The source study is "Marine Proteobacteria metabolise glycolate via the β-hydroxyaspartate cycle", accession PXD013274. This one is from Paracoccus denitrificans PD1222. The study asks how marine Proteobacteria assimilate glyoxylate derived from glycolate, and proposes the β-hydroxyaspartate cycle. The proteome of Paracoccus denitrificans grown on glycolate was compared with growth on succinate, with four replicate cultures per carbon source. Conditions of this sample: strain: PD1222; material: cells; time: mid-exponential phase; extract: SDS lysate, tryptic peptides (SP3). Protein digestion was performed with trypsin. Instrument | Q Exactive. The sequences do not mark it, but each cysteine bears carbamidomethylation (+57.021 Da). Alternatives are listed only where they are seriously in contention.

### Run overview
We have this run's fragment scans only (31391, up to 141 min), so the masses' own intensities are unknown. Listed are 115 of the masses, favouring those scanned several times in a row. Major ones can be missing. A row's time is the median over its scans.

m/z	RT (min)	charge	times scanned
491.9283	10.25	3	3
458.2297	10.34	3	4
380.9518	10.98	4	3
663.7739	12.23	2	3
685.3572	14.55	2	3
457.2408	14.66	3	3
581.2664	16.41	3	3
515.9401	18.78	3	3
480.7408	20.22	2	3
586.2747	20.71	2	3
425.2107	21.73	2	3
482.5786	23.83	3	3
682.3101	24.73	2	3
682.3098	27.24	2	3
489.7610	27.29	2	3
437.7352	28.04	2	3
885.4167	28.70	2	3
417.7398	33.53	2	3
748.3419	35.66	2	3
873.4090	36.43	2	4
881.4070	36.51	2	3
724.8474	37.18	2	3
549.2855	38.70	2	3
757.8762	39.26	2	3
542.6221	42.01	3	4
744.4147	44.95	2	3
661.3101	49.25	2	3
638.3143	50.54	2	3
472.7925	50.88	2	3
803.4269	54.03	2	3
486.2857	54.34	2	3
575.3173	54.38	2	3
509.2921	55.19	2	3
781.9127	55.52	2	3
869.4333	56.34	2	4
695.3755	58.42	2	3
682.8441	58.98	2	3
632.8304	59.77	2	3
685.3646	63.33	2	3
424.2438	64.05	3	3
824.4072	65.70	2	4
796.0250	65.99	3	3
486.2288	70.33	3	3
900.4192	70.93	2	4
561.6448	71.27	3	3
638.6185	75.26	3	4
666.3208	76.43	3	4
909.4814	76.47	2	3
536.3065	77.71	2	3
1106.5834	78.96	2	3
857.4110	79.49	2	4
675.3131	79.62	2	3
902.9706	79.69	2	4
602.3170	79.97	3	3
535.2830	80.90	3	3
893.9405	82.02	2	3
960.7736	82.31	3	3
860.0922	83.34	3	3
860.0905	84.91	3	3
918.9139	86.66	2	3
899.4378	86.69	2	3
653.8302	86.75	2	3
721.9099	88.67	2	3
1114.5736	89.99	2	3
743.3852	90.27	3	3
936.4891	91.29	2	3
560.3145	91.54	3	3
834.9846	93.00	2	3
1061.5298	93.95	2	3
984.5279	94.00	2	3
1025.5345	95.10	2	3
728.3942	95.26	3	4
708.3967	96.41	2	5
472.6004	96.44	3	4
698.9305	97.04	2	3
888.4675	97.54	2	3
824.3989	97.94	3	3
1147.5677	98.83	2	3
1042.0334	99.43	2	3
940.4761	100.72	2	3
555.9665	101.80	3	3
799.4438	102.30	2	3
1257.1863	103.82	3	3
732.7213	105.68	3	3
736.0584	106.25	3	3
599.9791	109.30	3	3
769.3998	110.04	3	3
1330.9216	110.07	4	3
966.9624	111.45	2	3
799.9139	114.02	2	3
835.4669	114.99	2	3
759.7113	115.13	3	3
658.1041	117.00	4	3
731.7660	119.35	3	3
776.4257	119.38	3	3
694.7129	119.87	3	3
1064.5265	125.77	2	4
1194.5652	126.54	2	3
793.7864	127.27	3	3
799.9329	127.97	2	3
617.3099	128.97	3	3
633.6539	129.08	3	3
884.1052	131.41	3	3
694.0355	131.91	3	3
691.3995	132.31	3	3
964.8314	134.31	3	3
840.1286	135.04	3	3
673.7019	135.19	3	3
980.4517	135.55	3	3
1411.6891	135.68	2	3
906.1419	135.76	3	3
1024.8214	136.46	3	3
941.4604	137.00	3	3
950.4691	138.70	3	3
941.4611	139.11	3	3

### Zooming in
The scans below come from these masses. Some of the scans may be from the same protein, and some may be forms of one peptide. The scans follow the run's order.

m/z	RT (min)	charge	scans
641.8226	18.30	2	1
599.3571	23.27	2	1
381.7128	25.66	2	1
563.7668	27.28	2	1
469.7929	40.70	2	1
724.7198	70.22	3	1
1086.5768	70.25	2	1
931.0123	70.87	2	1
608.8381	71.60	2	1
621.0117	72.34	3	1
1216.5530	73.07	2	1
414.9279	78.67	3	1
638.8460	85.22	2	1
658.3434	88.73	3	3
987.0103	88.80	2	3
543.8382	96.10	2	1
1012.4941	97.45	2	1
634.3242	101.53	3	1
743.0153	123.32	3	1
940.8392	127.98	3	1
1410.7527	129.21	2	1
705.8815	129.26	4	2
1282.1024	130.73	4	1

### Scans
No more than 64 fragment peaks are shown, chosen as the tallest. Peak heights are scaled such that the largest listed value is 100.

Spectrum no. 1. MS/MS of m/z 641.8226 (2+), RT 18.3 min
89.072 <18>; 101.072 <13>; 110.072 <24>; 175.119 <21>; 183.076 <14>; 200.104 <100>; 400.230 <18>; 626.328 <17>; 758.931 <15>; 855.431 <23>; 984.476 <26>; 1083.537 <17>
Peak assignments: 175.12 y1+; 400.23 y4+; 626.33 y6+; 855.43 y9+; 984.48 y10+; 1083.54 y11+; 200.10 b2+; 183.08 b2-NH3+; 101.07 immonium Q
Likeliest peptide: AQVEGATPEAPGR
ID confidence: 99%
Other candidates: nothing close
Protein: Terminase large subunit gp17-like C-terminal domain-containing protein (Pden_2902, A1B642)

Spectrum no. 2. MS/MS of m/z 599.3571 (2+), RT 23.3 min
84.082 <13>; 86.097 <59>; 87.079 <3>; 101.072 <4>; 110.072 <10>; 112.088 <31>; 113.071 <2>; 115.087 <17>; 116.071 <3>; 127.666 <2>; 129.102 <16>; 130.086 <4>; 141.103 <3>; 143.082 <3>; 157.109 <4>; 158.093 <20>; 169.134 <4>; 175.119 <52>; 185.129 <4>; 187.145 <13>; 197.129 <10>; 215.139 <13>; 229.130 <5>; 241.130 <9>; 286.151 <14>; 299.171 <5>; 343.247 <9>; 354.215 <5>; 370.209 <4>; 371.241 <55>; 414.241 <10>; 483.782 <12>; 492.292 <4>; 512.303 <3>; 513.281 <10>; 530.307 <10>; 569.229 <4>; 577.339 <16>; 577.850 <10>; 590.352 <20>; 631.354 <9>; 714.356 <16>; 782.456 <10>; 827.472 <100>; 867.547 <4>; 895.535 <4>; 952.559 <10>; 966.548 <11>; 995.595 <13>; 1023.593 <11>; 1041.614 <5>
Peak assignments: 175.12 y1+; 530.31 y6+; 631.35 y7+; 827.47 y9+; 414.24 y9++; 492.29 y10++; 215.14 b2+; 371.24 b3+; 782.46 b8+; 895.54 b9+; 952.56 b10+; 1023.59 b11+; 512.30 b11++; 157.11 y1-H2O+; 158.09 y1-NH3+; 229.13 y2-NH3+; 286.15 y3-NH3+; 513.28 y6-NH3+; 966.55 y10-NH3+; 483.78 y10-NH3++; 197.13 b2-H2O+; 354.22 b3-NH3+; 187.15 a2+; 343.25 a3+; 867.55 a9+; 995.60 a11+; 590.35 prec-H2O++; 299.17 internal GLGA; 86.10 immonium L/I; 112.09 immonium R-NH3
Likeliest peptide: LTRPVTGGLGAR
ID confidence: 99%
Other candidates: nothing close
Protein: Ribosome maturation factor RimM (rimM, A1B8V4)

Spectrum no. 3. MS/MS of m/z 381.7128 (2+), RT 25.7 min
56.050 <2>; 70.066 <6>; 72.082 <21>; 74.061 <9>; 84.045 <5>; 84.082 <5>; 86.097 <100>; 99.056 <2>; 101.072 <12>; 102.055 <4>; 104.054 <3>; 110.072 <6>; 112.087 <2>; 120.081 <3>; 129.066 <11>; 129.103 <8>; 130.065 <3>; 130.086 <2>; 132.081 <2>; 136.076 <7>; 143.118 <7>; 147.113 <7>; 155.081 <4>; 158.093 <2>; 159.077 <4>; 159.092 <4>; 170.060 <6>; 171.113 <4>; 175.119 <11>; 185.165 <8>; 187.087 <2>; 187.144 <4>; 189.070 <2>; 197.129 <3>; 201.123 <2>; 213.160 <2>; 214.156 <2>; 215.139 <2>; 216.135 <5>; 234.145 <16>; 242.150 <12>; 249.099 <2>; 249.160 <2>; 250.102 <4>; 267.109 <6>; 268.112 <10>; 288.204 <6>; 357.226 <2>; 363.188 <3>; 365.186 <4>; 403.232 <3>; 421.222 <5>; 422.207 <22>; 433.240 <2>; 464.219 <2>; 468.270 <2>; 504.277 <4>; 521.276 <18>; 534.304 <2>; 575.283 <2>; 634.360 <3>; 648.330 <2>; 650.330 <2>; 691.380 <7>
Peak assignments: 147.11 y1+; 234.15 y2+; 365.19 y3+; 422.21 y4+; 521.28 y5+; 634.36 y6+; 691.38 y7+; 129.07 b2+; 242.15 b3+; 129.10 y1-H2O+; 130.09 y1-NH3+; 216.14 y2-H2O+; 101.07 a2+; 214.16 a3+; 143.12 internal GL-CO; 171.11 internal GL; 185.17 internal LV-CO; 189.07 internal GM; 213.16 internal LV; 72.08 immonium V; 84.08 immonium K-NH3; 86.10 immonium L/I; 104.05 immonium M
Likeliest peptide: AGLVGMSK
ID confidence: 99%
Other candidates: nothing close
Protein: 3-oxoacyl-[acyl-carrier-protein] reductase (Pden_1769, A1B2X2)

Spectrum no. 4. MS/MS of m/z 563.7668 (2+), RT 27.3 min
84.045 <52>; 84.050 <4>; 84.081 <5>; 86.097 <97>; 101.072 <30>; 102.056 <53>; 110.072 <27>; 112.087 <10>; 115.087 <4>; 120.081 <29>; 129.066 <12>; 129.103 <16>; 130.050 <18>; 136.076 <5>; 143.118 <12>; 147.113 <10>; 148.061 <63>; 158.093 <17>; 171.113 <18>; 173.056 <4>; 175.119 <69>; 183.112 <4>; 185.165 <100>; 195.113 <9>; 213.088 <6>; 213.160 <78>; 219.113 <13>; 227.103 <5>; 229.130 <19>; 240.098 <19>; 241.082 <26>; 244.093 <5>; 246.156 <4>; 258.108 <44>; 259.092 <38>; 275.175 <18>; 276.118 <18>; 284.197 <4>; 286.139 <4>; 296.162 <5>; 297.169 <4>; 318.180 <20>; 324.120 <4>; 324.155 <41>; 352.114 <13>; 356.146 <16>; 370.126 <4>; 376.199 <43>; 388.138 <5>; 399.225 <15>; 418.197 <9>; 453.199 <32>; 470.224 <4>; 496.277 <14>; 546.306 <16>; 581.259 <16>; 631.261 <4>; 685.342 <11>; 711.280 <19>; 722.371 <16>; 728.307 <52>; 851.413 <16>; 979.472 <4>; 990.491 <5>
Peak assignments: 148.06 y1+; 276.12 y2+; 631.26 y5+; 728.31 y6+; 213.16 b2+; 284.20 b3+; 399.23 b4+; 496.28 b5+; 722.37 b7+; 851.41 b8+; 979.47 b9+; 130.05 y1-H2O+; 258.11 y2-H2O+; 259.09 y2-NH3+; 388.14 y3-NH3+; 711.28 y6-NH3+; 185.17 a2+; 143.12 internal VA-CO; 171.11 internal VA; 195.11 internal PP; 213.09 internal DP; 227.10 internal PE; 286.14 internal VAD; 324.16 internal PPE; 356.15 internal PEE; 453.20 internal PPEE; 581.26 internal PPEEQ; 84.05 immonium E-H2O; 86.10 immonium L/I; 101.07 immonium Q; 102.06 immonium E
Likeliest peptide: IVADPPEEQE
ID confidence: 99%
Other candidates: nothing close
Protein: Ribosome maturation factor RimM (rimM, A1B8V4)

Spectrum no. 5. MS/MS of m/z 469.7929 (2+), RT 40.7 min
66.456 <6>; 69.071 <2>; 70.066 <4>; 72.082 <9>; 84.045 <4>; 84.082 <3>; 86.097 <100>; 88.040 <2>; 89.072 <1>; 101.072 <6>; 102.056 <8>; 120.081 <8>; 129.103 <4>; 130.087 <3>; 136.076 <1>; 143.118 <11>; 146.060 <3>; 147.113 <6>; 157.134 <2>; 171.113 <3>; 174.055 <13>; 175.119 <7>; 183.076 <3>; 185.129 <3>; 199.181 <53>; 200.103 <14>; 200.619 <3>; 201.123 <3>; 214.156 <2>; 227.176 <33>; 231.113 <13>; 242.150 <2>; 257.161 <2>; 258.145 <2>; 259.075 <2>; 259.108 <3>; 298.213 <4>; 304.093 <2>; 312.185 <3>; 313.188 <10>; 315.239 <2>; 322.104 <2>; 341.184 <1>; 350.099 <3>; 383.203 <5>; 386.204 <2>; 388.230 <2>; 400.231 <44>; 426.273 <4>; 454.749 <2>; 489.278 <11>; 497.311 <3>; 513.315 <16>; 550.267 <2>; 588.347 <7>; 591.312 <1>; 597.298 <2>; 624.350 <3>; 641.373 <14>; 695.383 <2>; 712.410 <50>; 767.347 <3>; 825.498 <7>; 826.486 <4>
Peak assignments: 175.12 y1+; 400.23 y4+; 200.62 y4++; 513.32 y5+; 257.16 y5++; 641.37 y6+; 712.41 y7+; 825.50 y8+; 227.18 b2+; 298.21 b3+; 426.27 b4+; 383.20 y4-NH3+; 624.35 y6-NH3+; 695.38 y7-NH3+; 199.18 a2+; 157.13 internal LA-CO; 185.13 internal LA; 200.10 internal AQ; 214.16 internal QI-CO; 242.15 internal QI; 313.19 internal LAQ; 70.07 immonium P; 84.05 immonium Q-NH3; 86.10 immonium L/I; 101.07 immonium Q
Likeliest peptide: ILAQIPAGR
ID confidence: 99%
Other candidates: nothing close
Protein: 3-oxoacyl-[acyl-carrier-protein] reductase (Pden_1769, A1B2X2)

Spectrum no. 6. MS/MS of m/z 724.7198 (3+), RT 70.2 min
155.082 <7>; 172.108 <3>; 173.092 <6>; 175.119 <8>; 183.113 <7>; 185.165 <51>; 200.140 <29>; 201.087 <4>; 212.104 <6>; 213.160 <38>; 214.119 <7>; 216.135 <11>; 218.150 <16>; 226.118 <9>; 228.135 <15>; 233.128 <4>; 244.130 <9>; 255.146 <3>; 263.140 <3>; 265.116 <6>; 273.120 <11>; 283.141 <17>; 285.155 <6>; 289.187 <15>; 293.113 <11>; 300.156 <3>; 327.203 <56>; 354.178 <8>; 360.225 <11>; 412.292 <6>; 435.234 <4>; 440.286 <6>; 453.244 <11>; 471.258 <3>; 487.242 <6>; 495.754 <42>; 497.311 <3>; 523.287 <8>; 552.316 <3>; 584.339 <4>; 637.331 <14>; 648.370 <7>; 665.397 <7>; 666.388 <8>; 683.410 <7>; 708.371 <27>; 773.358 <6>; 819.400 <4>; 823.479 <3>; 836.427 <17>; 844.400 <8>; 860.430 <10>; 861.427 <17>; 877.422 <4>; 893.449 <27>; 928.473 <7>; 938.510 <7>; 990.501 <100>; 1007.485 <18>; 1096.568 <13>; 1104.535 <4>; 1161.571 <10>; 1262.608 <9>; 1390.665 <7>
Peak assignments: 218.15 y2+; 289.19 y3+; 360.23 y4+; 523.29 y5+; 637.33 y6+; 708.37 y7+; 836.43 y8+; 893.45 y9+; 990.50 y10+; 495.75 y10++; 1104.54 y11+; 1161.57 y12+; 1262.61 y13+; 1390.67 y15+; 213.16 b2+; 327.20 b3+; 440.29 b4+; 497.31 b5+; 584.34 b6+; 683.41 b7+; 200.14 y2-H2O+; 819.40 y8-NH3+; 487.24 y10-NH3++; 665.40 b7-H2O+; 666.39 b7-NH3+; 185.17 a2+; 412.29 a4+; 155.08 internal PG; 173.09 internal AT; 212.10 internal NP; 214.12 internal VN; 226.12 internal GSV-H2O; 228.14 internal NI; 244.13 internal GSV; 273.12 internal TGN; 283.14 internal PGQ; 285.16 internal NIG; 354.18 internal PGQA
Likeliest peptide: IVNIGSVVGATGNPGQANYAAAK
ID confidence: 99%
Other candidates: nothing close
Protein: 3-oxoacyl-[acyl-carrier-protein] reductase (Pden_1769, A1B2X2)

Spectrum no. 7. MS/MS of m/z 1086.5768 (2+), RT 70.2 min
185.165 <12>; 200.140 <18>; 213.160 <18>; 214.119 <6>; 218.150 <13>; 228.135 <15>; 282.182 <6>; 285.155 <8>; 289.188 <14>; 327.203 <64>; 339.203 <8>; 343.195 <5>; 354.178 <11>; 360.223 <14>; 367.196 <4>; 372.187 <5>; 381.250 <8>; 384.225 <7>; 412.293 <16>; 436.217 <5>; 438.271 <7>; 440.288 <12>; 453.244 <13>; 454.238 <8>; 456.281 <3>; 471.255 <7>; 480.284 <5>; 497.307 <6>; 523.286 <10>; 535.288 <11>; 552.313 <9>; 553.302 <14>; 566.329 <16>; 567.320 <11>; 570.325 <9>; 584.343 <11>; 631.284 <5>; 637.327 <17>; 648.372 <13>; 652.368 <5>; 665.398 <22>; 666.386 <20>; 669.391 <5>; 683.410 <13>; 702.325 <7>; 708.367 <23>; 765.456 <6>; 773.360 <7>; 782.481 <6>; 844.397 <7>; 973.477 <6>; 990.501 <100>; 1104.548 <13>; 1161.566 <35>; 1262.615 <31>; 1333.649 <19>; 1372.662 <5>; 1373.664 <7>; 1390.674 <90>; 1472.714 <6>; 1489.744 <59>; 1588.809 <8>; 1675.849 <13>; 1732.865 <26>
Same neutral mass as scan 6, at another charge and at about the same time. The peaks in common include scan 6's y5+, y6+, y7+, y10+, y11+, y12+, y13+ and y15+.
Peak assignments: 218.15 y2+; 289.19 y3+; 360.22 y4+; 523.29 y5+; 637.33 y6+; 708.37 y7+; 990.50 y10+; 1104.55 y11+; 1161.57 y12+; 1262.62 y13+; 1333.65 y14+; 1390.67 y15+; 1489.74 y16+; 1588.81 y17+; 1675.85 y18+; 1732.87 y19+; 213.16 b2+; 327.20 b3+; 440.29 b4+; 497.31 b5+; 584.34 b6+; 683.41 b7+; 782.48 b8+; 200.14 y2-H2O+; 343.20 y4-NH3+; 973.48 y10-NH3+; 1372.66 y15-H2O+; 1472.71 y16-NH3+; 480.28 b5-NH3+; 566.33 b6-H2O+; 567.32 b6-NH3+; 665.40 b7-H2O+; 666.39 b7-NH3+; 765.46 b8-NH3+; 185.17 a2+; 412.29 a4+; 214.12 internal VN; 228.14 internal NI; 285.16 internal NIG; 354.18 internal PGQA; 372.19 internal NIGS; 384.23 internal VNIG; 631.28 internal PGQANY; 1373.66 y15-H2O+ 13C
Likeliest peptide: IVNIGSVVGATGNPGQANYAAAK
ID confidence: 99%
Other candidates: nothing close
Protein: 3-oxoacyl-[acyl-carrier-protein] reductase (Pden_1769, A1B2X2)

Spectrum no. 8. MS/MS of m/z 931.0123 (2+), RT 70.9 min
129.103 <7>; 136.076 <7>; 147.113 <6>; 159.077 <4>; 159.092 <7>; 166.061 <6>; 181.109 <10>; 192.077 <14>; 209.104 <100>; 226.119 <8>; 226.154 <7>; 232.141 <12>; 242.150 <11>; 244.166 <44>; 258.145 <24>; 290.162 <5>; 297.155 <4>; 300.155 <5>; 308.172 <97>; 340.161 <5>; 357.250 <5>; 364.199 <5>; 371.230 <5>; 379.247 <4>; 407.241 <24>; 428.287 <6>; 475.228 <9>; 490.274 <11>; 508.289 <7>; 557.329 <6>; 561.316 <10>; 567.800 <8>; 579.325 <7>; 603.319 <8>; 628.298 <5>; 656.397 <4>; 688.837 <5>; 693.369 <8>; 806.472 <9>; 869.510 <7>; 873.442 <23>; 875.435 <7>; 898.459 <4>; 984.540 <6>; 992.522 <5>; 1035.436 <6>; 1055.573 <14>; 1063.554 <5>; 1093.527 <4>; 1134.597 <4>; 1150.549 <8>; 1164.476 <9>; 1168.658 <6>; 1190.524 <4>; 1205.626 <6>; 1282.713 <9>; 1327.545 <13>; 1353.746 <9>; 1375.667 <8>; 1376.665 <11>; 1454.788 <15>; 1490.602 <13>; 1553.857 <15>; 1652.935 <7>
Peak assignments: 147.11 y1+; 244.17 y2+; 357.25 y3+; 428.29 y4+; 557.33 y5+; 656.40 y6+; 869.51 y9+; 984.54 y10+; 1055.57 y11+; 1168.66 y12+; 1282.71 y13+; 1353.75 y14+; 1454.79 y15+; 1553.86 y16+; 1652.94 y17+; 209.10 b2+; 308.17 b3+; 407.24 b4+; 508.29 b5+; 579.33 b6+; 693.37 b7+; 992.52 b10+; 1063.55 b11+; 1134.60 b12+; 567.80 b12++; 1205.63 b13+; 603.32 b13++; 129.10 y1-H2O+; 226.15 y2-H2O+; 290.16 b3-H2O+; 490.27 b5-H2O+; 561.32 b6-H2O+; 181.11 a2+; 379.25 a4+; 242.15 internal AAV; 300.16 internal LAD
Likeliest peptide: AHVVTANLADAAAVEALPK
ID confidence: 99%
Other candidates: nothing close
Protein: 3-oxoacyl-[acyl-carrier-protein] reductase (Pden_1769, A1B2X2)
Likely also present: TGVIYYENDSDVNESR, 2+, precursor 930.92. Ions: 159.08 b2+; 258.15 b3+; 371.23 b4+; 1035.44 y9+; 1164.48 y10+; 1327.55 y11+; 1490.60 y12+

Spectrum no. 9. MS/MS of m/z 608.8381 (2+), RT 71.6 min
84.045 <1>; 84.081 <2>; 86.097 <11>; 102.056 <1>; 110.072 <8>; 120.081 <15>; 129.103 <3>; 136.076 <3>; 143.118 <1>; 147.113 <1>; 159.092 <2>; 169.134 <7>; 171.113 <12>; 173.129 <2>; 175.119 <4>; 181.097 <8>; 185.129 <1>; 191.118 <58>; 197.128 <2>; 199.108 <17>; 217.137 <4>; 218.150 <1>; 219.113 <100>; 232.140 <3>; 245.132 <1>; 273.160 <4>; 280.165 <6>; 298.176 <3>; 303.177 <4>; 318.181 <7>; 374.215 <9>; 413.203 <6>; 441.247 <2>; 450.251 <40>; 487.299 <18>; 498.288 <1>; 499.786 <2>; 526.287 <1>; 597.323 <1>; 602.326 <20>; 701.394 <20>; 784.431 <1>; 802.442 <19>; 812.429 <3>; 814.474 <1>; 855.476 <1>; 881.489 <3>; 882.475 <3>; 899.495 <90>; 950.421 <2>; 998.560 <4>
Peak assignments: 175.12 y1+; 232.14 y2+; 303.18 y3+; 374.22 y4+; 487.30 y5+; 602.33 y6+; 701.39 y7+; 802.44 y8+; 899.50 y9+; 450.25 y9++; 998.56 y10+; 499.79 y10++; 219.11 b2+; 318.18 b3+; 784.43 y8-H2O+; 881.49 y9-H2O+; 882.48 y9-NH3+; 441.25 y9-H2O++; 191.12 a2+; 169.13 internal VP-CO; 171.11 internal PT-CO; 181.10 internal PT-H2O; 185.13 internal LA; 197.13 internal VP; 199.11 internal PT; 280.17 internal VPT-H2O; 298.18 internal VPT; 413.20 internal PTVD; 526.29 internal PTVDL; 597.32 internal PTVDLA; 86.10 immonium L/I; 120.08 immonium F
Likeliest peptide: AFVPTVDLAAGR
ID confidence: 99%
Other candidates: nothing close
Protein: Ribosome maturation factor RimM (rimM, A1B8V4)

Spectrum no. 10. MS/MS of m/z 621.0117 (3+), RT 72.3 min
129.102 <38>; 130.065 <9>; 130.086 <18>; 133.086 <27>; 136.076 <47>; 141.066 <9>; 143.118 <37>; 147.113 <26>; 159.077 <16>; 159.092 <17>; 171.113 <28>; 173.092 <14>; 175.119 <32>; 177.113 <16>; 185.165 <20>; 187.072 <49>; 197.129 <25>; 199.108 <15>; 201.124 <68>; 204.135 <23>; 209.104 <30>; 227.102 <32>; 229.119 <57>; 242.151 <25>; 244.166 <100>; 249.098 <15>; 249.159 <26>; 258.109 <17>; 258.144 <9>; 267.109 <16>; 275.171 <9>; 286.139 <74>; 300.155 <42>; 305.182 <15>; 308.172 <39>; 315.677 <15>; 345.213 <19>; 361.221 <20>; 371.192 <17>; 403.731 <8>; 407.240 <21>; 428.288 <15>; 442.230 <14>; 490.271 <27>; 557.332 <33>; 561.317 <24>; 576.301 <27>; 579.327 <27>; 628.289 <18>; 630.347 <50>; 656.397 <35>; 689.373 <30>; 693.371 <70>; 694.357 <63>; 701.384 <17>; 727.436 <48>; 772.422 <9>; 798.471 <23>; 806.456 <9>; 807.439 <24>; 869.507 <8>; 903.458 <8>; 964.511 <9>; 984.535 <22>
Same neutral mass as scan 8, at another charge. The peaks in common include scan 8's b7+, y1+, y2+, y4+, y5+, y6+, y9+ and y10+.
Peak assignments: 147.11 y1+; 244.17 y2+; 428.29 y4+; 557.33 y5+; 656.40 y6+; 727.44 y7+; 798.47 y8+; 869.51 y9+; 984.54 y10+; 209.10 b2+; 308.17 b3+; 407.24 b4+; 579.33 b6+; 693.37 b7+; 806.46 b8+; 403.73 b8++; 129.10 y1-H2O+; 130.09 y1-NH3+; 490.27 b5-H2O+; 561.32 b6-H2O+; 242.15 internal AAV; 258.11 internal ADA; 300.16 internal LAD; 371.19 internal LADA
Likeliest peptide: AHVVTANLADAAAVEALPK
ID confidence: 99%
Other candidates: nothing close
Protein: 3-oxoacyl-[acyl-carrier-protein] reductase (Pden_1769, A1B2X2)

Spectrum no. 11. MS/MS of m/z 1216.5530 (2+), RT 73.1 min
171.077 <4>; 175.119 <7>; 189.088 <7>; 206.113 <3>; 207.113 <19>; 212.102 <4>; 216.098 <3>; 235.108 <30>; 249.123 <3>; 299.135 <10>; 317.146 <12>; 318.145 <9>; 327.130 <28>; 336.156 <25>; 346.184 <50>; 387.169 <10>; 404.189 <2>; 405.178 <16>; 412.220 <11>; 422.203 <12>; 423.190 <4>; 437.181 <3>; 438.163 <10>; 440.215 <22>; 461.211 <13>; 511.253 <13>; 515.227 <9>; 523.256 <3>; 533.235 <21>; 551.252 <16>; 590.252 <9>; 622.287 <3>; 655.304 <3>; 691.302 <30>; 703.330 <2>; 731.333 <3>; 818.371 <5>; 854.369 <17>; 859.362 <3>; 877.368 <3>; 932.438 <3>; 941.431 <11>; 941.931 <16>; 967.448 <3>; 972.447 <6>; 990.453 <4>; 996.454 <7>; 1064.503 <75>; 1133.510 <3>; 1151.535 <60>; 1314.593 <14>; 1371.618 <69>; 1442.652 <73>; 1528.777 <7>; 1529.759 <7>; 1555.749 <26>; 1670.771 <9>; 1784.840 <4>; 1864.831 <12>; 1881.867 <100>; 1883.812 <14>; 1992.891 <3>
Peak assignments: 175.12 y1+; 346.18 y3+; 461.21 y4+; 590.25 y5+; 691.30 y6+; 854.37 y7+; 967.45 y8+; 1064.50 y9+; 1151.54 y10+; 1314.59 y11+; 1371.62 y12+; 1442.65 y13+; 1555.75 y14+; 1670.77 y15+; 1881.87 y17+; 941.43 y17++; 235.11 b2+; 336.16 b3+; 423.19 b4+; 551.25 b5+; 877.37 b8+; 990.45 b9+; 1864.83 y17-NH3+; 932.44 y17-H2O++; 1992.89 y18-NH3+; 996.45 y18-H2O++; 318.15 b3-H2O+; 405.18 b4-H2O+; 533.24 b5-H2O+; 859.36 b8-H2O+; 972.45 b9-H2O+; 207.11 a2+; 523.26 a5+; 171.08 internal TS-H2O; 189.09 internal TS; 212.10 internal PN; 216.10 internal SQ; 249.12 internal FT; 299.14 internal TSQ-H2O; 317.15 internal TSQ; 327.13 internal PND; 440.22 internal PNDI; 511.25 internal PNDIA; 941.93 y17++ 13C
Likeliest peptide: SFTSQPNDIAGYSPLYTEDGNR
ID confidence: 99%
Other candidates: nothing close
Protein: Ribosome maturation factor RimM (rimM, A1B8V4)

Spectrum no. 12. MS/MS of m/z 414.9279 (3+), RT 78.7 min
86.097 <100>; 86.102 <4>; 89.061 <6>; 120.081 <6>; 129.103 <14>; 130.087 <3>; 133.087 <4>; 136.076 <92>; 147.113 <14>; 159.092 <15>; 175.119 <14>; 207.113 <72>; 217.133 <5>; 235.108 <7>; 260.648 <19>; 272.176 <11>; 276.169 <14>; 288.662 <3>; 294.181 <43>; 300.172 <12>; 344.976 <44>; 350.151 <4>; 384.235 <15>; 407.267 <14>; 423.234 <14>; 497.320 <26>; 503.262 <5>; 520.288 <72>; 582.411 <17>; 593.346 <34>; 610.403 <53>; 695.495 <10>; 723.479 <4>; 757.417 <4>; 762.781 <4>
Peak assignments: 175.12 y1+; 276.17 y2+; 423.23 y3+; 520.29 y4+; 260.65 y4++; 384.24 b3+; 497.32 b4+; 610.40 b5+; 503.26 y4-NH3+; 582.41 a5+; 86.10 immonium L/I; 120.08 immonium F
Likeliest peptide: RQVLLLPFTR
ID confidence: 99%
Other candidates: nothing close
Protein: Ribosome maturation factor RimM (rimM, A1B8V4)

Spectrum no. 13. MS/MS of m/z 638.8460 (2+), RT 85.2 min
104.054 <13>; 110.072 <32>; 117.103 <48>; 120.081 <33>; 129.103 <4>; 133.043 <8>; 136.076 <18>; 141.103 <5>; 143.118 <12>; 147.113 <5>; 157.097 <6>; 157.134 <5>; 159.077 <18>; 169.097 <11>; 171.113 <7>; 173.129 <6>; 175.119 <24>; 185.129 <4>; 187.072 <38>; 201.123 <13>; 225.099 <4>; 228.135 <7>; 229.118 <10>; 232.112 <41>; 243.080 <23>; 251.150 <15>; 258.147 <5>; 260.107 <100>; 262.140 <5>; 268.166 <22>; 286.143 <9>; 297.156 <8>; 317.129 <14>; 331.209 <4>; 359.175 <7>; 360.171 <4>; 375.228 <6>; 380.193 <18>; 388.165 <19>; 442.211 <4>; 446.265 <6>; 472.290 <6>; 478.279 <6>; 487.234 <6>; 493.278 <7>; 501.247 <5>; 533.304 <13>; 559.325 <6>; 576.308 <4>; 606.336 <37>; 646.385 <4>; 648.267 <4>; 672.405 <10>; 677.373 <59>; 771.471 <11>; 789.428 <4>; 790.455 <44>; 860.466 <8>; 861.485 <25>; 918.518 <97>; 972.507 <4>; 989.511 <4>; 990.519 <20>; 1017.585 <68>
Peak assignments: 175.12 y1+; 331.21 y3+; 478.28 y4+; 606.34 y6+; 677.37 y7+; 790.46 y8+; 918.52 y10+; 1017.59 y11+; 260.11 b2+; 359.18 b3+; 487.23 b5+; 232.11 a2+; 129.10 internal VG-CO; 157.10 internal VG; 157.13 internal AI-CO; 185.13 internal AI; 228.14 internal VGA; 317.13 internal CVG; 388.17 internal CVGA; 120.08 immonium F; 133.04 immonium C(cam)
Likeliest peptide: VCVGAIAGAFGVR
ID confidence: 99%
Other candidates: nothing close
Protein: Ribosome maturation factor RimM (rimM, A1B8V4)

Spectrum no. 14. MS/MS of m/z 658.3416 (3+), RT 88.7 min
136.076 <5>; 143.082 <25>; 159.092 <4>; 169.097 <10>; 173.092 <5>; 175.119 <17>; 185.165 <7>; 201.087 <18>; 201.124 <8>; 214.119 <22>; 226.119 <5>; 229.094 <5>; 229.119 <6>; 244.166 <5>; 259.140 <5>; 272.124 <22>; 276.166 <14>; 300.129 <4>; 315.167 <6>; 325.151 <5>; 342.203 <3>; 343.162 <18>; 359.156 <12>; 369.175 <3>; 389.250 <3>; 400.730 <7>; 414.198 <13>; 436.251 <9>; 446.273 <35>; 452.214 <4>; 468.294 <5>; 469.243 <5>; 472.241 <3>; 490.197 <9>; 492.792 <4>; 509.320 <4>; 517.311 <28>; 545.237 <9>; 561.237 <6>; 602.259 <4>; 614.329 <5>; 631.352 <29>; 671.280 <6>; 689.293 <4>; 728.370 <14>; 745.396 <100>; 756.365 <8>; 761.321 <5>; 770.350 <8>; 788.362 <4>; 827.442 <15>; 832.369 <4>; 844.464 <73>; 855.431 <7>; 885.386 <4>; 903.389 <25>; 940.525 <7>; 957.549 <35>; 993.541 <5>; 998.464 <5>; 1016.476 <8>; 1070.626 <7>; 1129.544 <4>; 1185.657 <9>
Peak assignments: 175.12 y1+; 276.17 y2+; 389.25 y3+; 446.27 y4+; 517.31 y5+; 631.35 y6+; 745.40 y7+; 844.46 y8+; 957.55 y9+; 1070.63 y10+; 1185.66 y11+; 143.08 b2+; 214.12 b3+; 343.16 b4+; 414.20 b5+; 545.24 b6+; 602.26 b7+; 689.29 b8+; 788.36 b9+; 903.39 b10+; 1016.48 b11+; 259.14 y2-NH3+; 614.33 y6-NH3+; 728.37 y7-NH3+; 827.44 y8-NH3+; 940.53 y9-NH3+; 325.15 b4-H2O+; 671.28 b8-H2O+; 770.35 b9-H2O+; 885.39 b10-H2O+; 998.46 b11-H2O+; 315.17 a4+; 173.09 internal AE-CO; 201.09 internal AE; 201.12 internal DI-CO; 229.09 internal NN; 229.12 internal DI; 272.12 internal AAE; 300.13 internal NNA; 342.20 internal DIL; 359.16 internal GSVD
Likeliest peptide: AAAEAMGSVDILVNNAGITR
ID confidence: 99%
Other candidates: nothing close
Protein: 3-oxoacyl-[acyl-carrier-protein] reductase (Pden_1769, A1B2X2)

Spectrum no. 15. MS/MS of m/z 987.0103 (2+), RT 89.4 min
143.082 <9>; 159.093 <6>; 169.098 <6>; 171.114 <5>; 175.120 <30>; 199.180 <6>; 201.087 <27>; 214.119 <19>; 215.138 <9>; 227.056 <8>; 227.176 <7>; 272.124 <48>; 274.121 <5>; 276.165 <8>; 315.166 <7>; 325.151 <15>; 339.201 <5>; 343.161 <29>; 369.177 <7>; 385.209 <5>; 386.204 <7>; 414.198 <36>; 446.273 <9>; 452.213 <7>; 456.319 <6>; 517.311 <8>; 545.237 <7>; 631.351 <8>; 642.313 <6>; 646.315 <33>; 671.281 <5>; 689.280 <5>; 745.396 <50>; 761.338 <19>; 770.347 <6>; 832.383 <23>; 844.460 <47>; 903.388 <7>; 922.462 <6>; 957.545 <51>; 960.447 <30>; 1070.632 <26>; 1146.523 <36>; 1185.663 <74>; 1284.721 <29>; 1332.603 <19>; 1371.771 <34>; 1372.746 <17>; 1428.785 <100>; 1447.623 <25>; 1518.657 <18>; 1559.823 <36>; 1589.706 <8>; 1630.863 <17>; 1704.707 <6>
Same neutral mass as scan 14, at another charge. Recurring here: scan 14's y4+, y5+, y6+, y7+, y8+, y9+, y10+ and y11+.
Peak assignments: 175.12 y1+; 276.17 y2+; 446.27 y4+; 517.31 y5+; 631.35 y6+; 745.40 y7+; 844.46 y8+; 957.55 y9+; 1070.63 y10+; 1185.66 y11+; 1284.72 y12+; 1371.77 y13+; 1428.79 y14+; 1559.82 y15+; 1630.86 y16+; 143.08 b2+; 214.12 b3+; 343.16 b4+; 414.20 b5+; 545.24 b6+; 689.28 b8+; 903.39 b10+; 325.15 b4-H2O+; 671.28 b8-H2O+; 770.35 b9-H2O+; 315.17 a4+; 386.20 a5+; 171.11 internal GI; 199.18 internal IL-CO; 201.09 internal AE; 215.14 internal IT; 227.18 internal IL; 272.12 internal AAE
Likeliest peptide: AAAEAMGSVDILVNNAGITR
ID confidence: 99%
Other candidates: nothing close
Protein: 3-oxoacyl-[acyl-carrier-protein] reductase (Pden_1769, A1B2X2)

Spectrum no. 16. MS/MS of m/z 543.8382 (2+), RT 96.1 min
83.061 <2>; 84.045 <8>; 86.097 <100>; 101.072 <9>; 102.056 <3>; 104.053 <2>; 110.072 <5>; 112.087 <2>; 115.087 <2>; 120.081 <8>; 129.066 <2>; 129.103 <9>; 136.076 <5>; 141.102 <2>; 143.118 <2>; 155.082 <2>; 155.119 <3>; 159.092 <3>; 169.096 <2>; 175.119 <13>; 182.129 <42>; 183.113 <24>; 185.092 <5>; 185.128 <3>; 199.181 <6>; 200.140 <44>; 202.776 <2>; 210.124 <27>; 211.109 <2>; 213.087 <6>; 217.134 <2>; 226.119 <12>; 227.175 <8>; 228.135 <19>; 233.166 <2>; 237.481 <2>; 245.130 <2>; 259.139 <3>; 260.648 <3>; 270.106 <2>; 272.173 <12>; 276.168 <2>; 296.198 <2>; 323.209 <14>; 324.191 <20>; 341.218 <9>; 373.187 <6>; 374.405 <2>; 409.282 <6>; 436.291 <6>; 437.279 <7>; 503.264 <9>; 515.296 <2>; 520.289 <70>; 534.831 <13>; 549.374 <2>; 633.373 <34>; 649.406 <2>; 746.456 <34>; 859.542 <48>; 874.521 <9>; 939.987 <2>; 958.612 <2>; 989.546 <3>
Compared with scan 12, the neutral mass is about 156.10 Da lighter. Recurring here: that scan's y1+, y2+, y4+ and y4++. Shifted by that mass: scan 12's b3+ to 228.14 (b2+ here), b4+ to 341.22 (b3+ here).
Peak assignments: 175.12 y1+; 276.17 y2+; 520.29 y4+; 260.65 y4++; 633.37 y5+; 746.46 y6+; 859.54 y7+; 958.61 y8+; 228.14 b2+; 341.22 b3+; 259.14 y2-NH3+; 503.26 y4-NH3+; 210.12 b2-H2O+; 211.11 b2-NH3+; 323.21 b3-H2O+; 324.19 b3-NH3+; 436.29 b4-H2O+; 437.28 b4-NH3+; 549.37 b5-H2O+; 101.07 a1+; 200.14 a2+; 534.83 prec-H2O++; 199.18 internal LL-CO; 217.13 internal PF-CO; 227.18 internal LL; 245.13 internal PF; 84.05 immonium Q-NH3; 86.10 immonium L/I; 112.09 immonium R-NH3; 120.08 immonium F
Likeliest peptide: QVLLLPFTR
ID confidence: 99%
Other candidates: nothing close
Protein: Ribosome maturation factor RimM (rimM, A1B8V4)

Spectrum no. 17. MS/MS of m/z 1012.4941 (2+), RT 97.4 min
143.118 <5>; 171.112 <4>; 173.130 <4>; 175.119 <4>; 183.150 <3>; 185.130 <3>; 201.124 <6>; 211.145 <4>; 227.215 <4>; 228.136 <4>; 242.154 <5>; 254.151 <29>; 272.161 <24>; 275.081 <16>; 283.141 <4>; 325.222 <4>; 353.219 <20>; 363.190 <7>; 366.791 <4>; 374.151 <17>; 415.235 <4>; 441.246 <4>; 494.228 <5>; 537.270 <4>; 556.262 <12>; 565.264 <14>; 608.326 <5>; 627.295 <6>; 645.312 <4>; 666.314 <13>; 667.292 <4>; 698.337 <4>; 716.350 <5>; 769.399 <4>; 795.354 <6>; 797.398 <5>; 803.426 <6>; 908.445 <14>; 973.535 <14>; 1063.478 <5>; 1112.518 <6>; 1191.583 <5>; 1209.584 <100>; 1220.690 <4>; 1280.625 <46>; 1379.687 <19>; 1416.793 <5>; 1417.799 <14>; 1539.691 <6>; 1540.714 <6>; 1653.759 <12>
Peak assignments: 363.19 y3+; 494.23 y4+; 565.26 y5+; 666.31 y6+; 795.35 y7+; 908.45 y8+; 1112.52 y10+; 1209.58 y11+; 1280.63 y12+; 1379.69 y13+; 1653.76 y15+; 171.11 b2+; 272.16 b3+; 1191.58 y11-H2O+; 254.15 b3-H2O+; 353.22 b4-H2O+; 627.30 b6-H2O+; 797.40 b8-H2O+; 143.12 a2+; 173.13 internal TV-CO; 201.12 internal TV; 275.08 internal NC; 374.15 internal VNC; 415.24 internal PGFI
Likeliest peptide: GITVNCVAPGFIETAMTDK
ID confidence: 99%
Other candidates: nothing close
Protein: 3-oxoacyl-[acyl-carrier-protein] reductase (Pden_1769, A1B2X2)

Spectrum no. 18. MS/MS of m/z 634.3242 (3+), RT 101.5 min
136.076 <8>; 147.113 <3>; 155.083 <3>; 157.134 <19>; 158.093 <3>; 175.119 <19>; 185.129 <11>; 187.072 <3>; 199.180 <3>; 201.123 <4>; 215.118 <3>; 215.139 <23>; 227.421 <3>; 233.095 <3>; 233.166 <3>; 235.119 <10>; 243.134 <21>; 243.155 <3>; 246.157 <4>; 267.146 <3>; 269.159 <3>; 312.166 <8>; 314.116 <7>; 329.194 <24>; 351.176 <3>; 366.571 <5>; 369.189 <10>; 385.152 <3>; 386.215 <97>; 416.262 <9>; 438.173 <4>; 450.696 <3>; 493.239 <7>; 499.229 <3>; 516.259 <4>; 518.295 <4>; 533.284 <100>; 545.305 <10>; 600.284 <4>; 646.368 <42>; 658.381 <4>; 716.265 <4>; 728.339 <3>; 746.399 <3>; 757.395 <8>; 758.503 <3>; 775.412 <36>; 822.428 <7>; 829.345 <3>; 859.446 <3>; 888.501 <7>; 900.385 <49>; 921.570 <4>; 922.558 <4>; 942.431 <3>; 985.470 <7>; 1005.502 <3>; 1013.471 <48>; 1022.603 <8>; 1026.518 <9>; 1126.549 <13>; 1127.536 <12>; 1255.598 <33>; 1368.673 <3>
Peak assignments: 175.12 y1+; 329.19 y3+; 386.22 y4+; 533.28 y5+; 267.15 y5++; 646.37 y6+; 775.41 y7+; 888.50 y8+; 185.13 b2+; 600.28 b5+; 728.34 b7+; 900.39 b9+; 450.70 b9++; 1013.47 b10+; 1126.55 b11+; 1255.60 b12+; 1368.67 b13+; 158.09 y1-NH3+; 312.17 y3-NH3+; 369.19 y4-NH3+; 516.26 y5-NH3+; 757.40 y7-H2O+; 157.13 a2+; 985.47 a10+; 155.08 internal GP; 215.14 internal LE-CO; 243.13 internal LE; 136.08 immonium Y
Likeliest peptide: AIYDHGAGDILEIFGPGR
ID confidence: 99%
Other candidates: nothing close
Protein: Ribosome maturation factor RimM (rimM, A1B8V4)

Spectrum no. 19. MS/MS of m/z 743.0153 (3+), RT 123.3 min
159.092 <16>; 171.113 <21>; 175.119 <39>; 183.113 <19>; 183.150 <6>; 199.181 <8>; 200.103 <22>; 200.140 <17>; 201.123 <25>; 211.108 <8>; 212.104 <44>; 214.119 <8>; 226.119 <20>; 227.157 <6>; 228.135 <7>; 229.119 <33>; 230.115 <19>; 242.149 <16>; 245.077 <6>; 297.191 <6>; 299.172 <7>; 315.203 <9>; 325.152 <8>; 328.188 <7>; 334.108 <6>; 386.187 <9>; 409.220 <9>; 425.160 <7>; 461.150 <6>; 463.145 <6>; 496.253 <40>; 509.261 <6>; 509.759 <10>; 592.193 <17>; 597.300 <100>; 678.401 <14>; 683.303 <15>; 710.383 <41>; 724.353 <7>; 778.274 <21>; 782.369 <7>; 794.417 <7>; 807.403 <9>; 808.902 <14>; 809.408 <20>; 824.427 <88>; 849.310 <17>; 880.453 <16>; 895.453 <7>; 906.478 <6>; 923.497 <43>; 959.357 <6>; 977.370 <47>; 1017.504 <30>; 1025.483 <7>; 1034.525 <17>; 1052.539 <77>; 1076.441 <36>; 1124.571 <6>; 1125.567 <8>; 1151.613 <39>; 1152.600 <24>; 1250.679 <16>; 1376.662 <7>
Peak assignments: 175.12 y1+; 409.22 y3+; 496.25 y4+; 597.30 y5+; 710.38 y6+; 824.43 y7+; 923.50 y8+; 1052.54 y9+; 1151.61 y10+; 1250.68 y11+; 334.11 b3+; 592.19 b5+; 778.27 b6+; 849.31 b7+; 977.37 b8+; 1076.44 b9+; 807.40 y7-NH3+; 906.48 y8-NH3+; 1034.53 y9-H2O+; 959.36 b8-H2O+; 200.10 internal AQ; 200.14 internal QV-CO; 201.12 internal VE-CO; 211.11 internal VE-H2O; 214.12 internal VN; 228.14 internal QV; 229.12 internal VE; 245.08 internal DE; 299.17 internal AQV; 328.19 internal VVE; 461.15 internal SDEE; 159.09 immonium W
Likeliest peptide: MSDEEWAQVVEVNLTSSFR
ID confidence: 99%
Other candidates: nothing close
Protein: 3-oxoacyl-[acyl-carrier-protein] reductase (Pden_1769, A1B2X2)

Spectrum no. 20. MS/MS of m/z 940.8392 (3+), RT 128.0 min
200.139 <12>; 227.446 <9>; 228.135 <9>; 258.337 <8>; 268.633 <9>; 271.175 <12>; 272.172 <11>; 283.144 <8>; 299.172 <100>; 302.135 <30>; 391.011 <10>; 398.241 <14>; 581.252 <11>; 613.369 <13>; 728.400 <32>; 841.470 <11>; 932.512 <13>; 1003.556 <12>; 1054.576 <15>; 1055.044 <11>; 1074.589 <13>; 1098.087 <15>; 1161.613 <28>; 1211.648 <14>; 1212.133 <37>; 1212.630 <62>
Peak assignments: 932.51 y10+; 1003.56 y11+; 1074.59 y12+; 1211.65 y13+; 1161.61 y27++; 1212.13 y28++; 299.17 b3+; 398.24 b4+; 271.18 a3+; 228.14 internal GGI; 1212.63 y28++ 13C
Likeliest peptide: NALVTGASGGIGGAVAEALHAAGATVALSGTR
ID confidence: 60%
Other candidates: something else, probability 40%
Protein: 3-oxoacyl-[acyl-carrier-protein] reductase (Pden_1769, A1B2X2), if the peptide is right

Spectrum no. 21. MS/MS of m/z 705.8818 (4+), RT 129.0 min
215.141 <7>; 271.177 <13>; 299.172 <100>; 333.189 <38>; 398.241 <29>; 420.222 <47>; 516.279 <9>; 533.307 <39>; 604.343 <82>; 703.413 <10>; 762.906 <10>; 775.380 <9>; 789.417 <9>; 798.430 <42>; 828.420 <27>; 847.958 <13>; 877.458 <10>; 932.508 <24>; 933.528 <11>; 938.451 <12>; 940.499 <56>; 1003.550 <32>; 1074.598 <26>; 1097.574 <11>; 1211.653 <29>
Peak assignments: 333.19 y3+; 420.22 y4+; 533.31 y5+; 604.34 y6+; 703.41 y7+; 932.51 y10+; 1003.55 y11+; 1074.60 y12+; 1211.65 y13+; 762.91 y16++; 798.43 y17++; 847.96 y18++; 940.50 y21++; 1097.57 y25++; 299.17 b3+; 398.24 b4+; 828.42 b10+; 516.28 y5-NH3+; 789.42 y17-H2O++; 271.18 a3+
Likeliest peptide: NALVTGASGGIGGAVAEALHAAGATVALSGTR
ID confidence: 99%
Other candidates: nothing close
Protein: 3-oxoacyl-[acyl-carrier-protein] reductase (Pden_1769, A1B2X2)

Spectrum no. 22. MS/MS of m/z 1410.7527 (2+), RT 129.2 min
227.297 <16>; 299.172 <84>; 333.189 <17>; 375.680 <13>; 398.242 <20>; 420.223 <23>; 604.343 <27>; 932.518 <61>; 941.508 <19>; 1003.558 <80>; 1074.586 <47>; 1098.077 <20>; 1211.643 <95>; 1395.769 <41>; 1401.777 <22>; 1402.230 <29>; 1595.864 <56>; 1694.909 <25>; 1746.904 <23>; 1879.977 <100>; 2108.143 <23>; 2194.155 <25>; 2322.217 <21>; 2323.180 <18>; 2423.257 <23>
The same neutral mass as scan 21, in a different charge state and at about the same time. Shared peaks include scan 21's b4+, y3+, y4+, y6+, y10+, y11+, y12+ and y13+.
Peak assignments: 333.19 y3+; 420.22 y4+; 604.34 y6+; 932.52 y10+; 1003.56 y11+; 1074.59 y12+; 1211.64 y13+; 1395.77 y15+; 1595.86 y17+; 1694.91 y18+; 1879.98 y21+; 2194.16 y25+; 2322.22 y27+; 2423.26 y28+; 299.17 b3+; 398.24 b4+; 941.51 b11+; 1746.90 b20+; 1402.23 prec-NH3++
Likeliest peptide: NALVTGASGGIGGAVAEALHAAGATVALSGTR
ID confidence: 90%
Other candidates: nothing close
Protein: 3-oxoacyl-[acyl-carrier-protein] reductase (Pden_1769, A1B2X2)

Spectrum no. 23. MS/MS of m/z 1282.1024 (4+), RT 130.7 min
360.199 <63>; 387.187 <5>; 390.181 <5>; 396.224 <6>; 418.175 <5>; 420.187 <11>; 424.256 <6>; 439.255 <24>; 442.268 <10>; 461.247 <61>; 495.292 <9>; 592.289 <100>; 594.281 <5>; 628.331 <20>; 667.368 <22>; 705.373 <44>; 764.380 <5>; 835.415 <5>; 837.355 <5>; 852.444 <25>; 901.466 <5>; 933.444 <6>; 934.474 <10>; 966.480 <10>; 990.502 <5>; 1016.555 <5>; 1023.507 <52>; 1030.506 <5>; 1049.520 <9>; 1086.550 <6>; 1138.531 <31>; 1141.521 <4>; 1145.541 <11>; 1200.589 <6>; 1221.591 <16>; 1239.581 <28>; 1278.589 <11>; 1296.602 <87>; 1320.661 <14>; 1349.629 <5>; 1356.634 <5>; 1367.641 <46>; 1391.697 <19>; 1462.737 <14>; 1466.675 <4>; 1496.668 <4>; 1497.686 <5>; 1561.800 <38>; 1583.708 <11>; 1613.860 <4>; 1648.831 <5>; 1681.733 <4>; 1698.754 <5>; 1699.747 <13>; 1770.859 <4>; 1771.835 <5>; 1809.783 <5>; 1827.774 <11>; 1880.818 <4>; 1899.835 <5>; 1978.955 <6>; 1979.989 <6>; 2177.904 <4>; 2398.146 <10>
Peak assignments: nothing assigned
Likeliest peptide: no reliable match

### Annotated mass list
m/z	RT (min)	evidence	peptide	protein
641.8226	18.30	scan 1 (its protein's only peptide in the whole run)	AQVEGATPEAPGR	Terminase large subunit gp17-like C-terminal domain-containing protein (A1B642) (rests on one peptide)
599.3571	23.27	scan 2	LTRPVTGGLGAR	rimM
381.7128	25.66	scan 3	AGLVGMSK	3-oxoacyl-[acyl-carrier-protein] reductase (A1B2X2)
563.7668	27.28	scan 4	IVADPPEEQE	rimM
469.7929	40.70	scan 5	ILAQIPAGR	3-oxoacyl-[acyl-carrier-protein] reductase (A1B2X2)
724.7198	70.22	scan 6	IVNIGSVVGATGNPGQANYAAAK	3-oxoacyl-[acyl-carrier-protein] reductase (A1B2X2)
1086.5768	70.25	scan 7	IVNIGSVVGATGNPGQANYAAAK	3-oxoacyl-[acyl-carrier-protein] reductase (A1B2X2)
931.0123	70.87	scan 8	AHVVTANLADAAAVEALPK	3-oxoacyl-[acyl-carrier-protein] reductase (A1B2X2)
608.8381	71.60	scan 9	AFVPTVDLAAGR	rimM
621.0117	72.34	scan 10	AHVVTANLADAAAVEALPK	3-oxoacyl-[acyl-carrier-protein] reductase (A1B2X2)
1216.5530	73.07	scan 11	SFTSQPNDIAGYSPLYTEDGNR	rimM
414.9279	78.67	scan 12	RQVLLLPFTR	rimM
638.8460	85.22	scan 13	VCVGAIAGAFGVR	rimM
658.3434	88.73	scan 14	AAAEAMGSVDILVNNAGITR	3-oxoacyl-[acyl-carrier-protein] reductase (A1B2X2)
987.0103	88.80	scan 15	AAAEAMGSVDILVNNAGITR	3-oxoacyl-[acyl-carrier-protein] reductase (A1B2X2)
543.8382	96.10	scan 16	QVLLLPFTR	rimM
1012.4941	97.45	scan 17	GITVNCVAPGFIETAMTDK	3-oxoacyl-[acyl-carrier-protein] reductase (A1B2X2)
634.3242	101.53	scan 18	AIYDHGAGDILEIFGPGR	rimM
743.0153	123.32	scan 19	MSDEEWAQVVEVNLTSSFR	3-oxoacyl-[acyl-carrier-protein] reductase (A1B2X2)
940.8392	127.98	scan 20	NALVTGASGGIGGAVAEALHAAGATVALSGTR (uncertain)	3-oxoacyl-[acyl-carrier-protein] reductase (A1B2X2), if the peptide is right
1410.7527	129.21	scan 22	NALVTGASGGIGGAVAEALHAAGATVALSGTR	3-oxoacyl-[acyl-carrier-protein] reductase (A1B2X2)
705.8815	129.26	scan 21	NALVTGASGGIGGAVAEALHAAGATVALSGTR	3-oxoacyl-[acyl-carrier-protein] reductase (A1B2X2)
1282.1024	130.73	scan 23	unknown	-

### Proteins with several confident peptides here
- Scans 2, 4, 9, 11, 12, 13, 16 and 18: 8 peptides of Ribosome maturation factor RimM (rimM, A1B8V4). These scans cover residues 5-17, 24-45, 51-62 and 118-167 of its 167 residues.
- Scans 3, 5, 6, 7, 8, 10, 14, 15, 17, 19, 21 and 22: 8 peptides of 3-oxoacyl-[acyl-carrier-protein] reductase (Pden_1769, A1B2X2). These scans cover residues 8-39, 54-92, 99-117, 134-164, 174-192 and 201-209 of its 245 residues. Scan 20 may belong here too.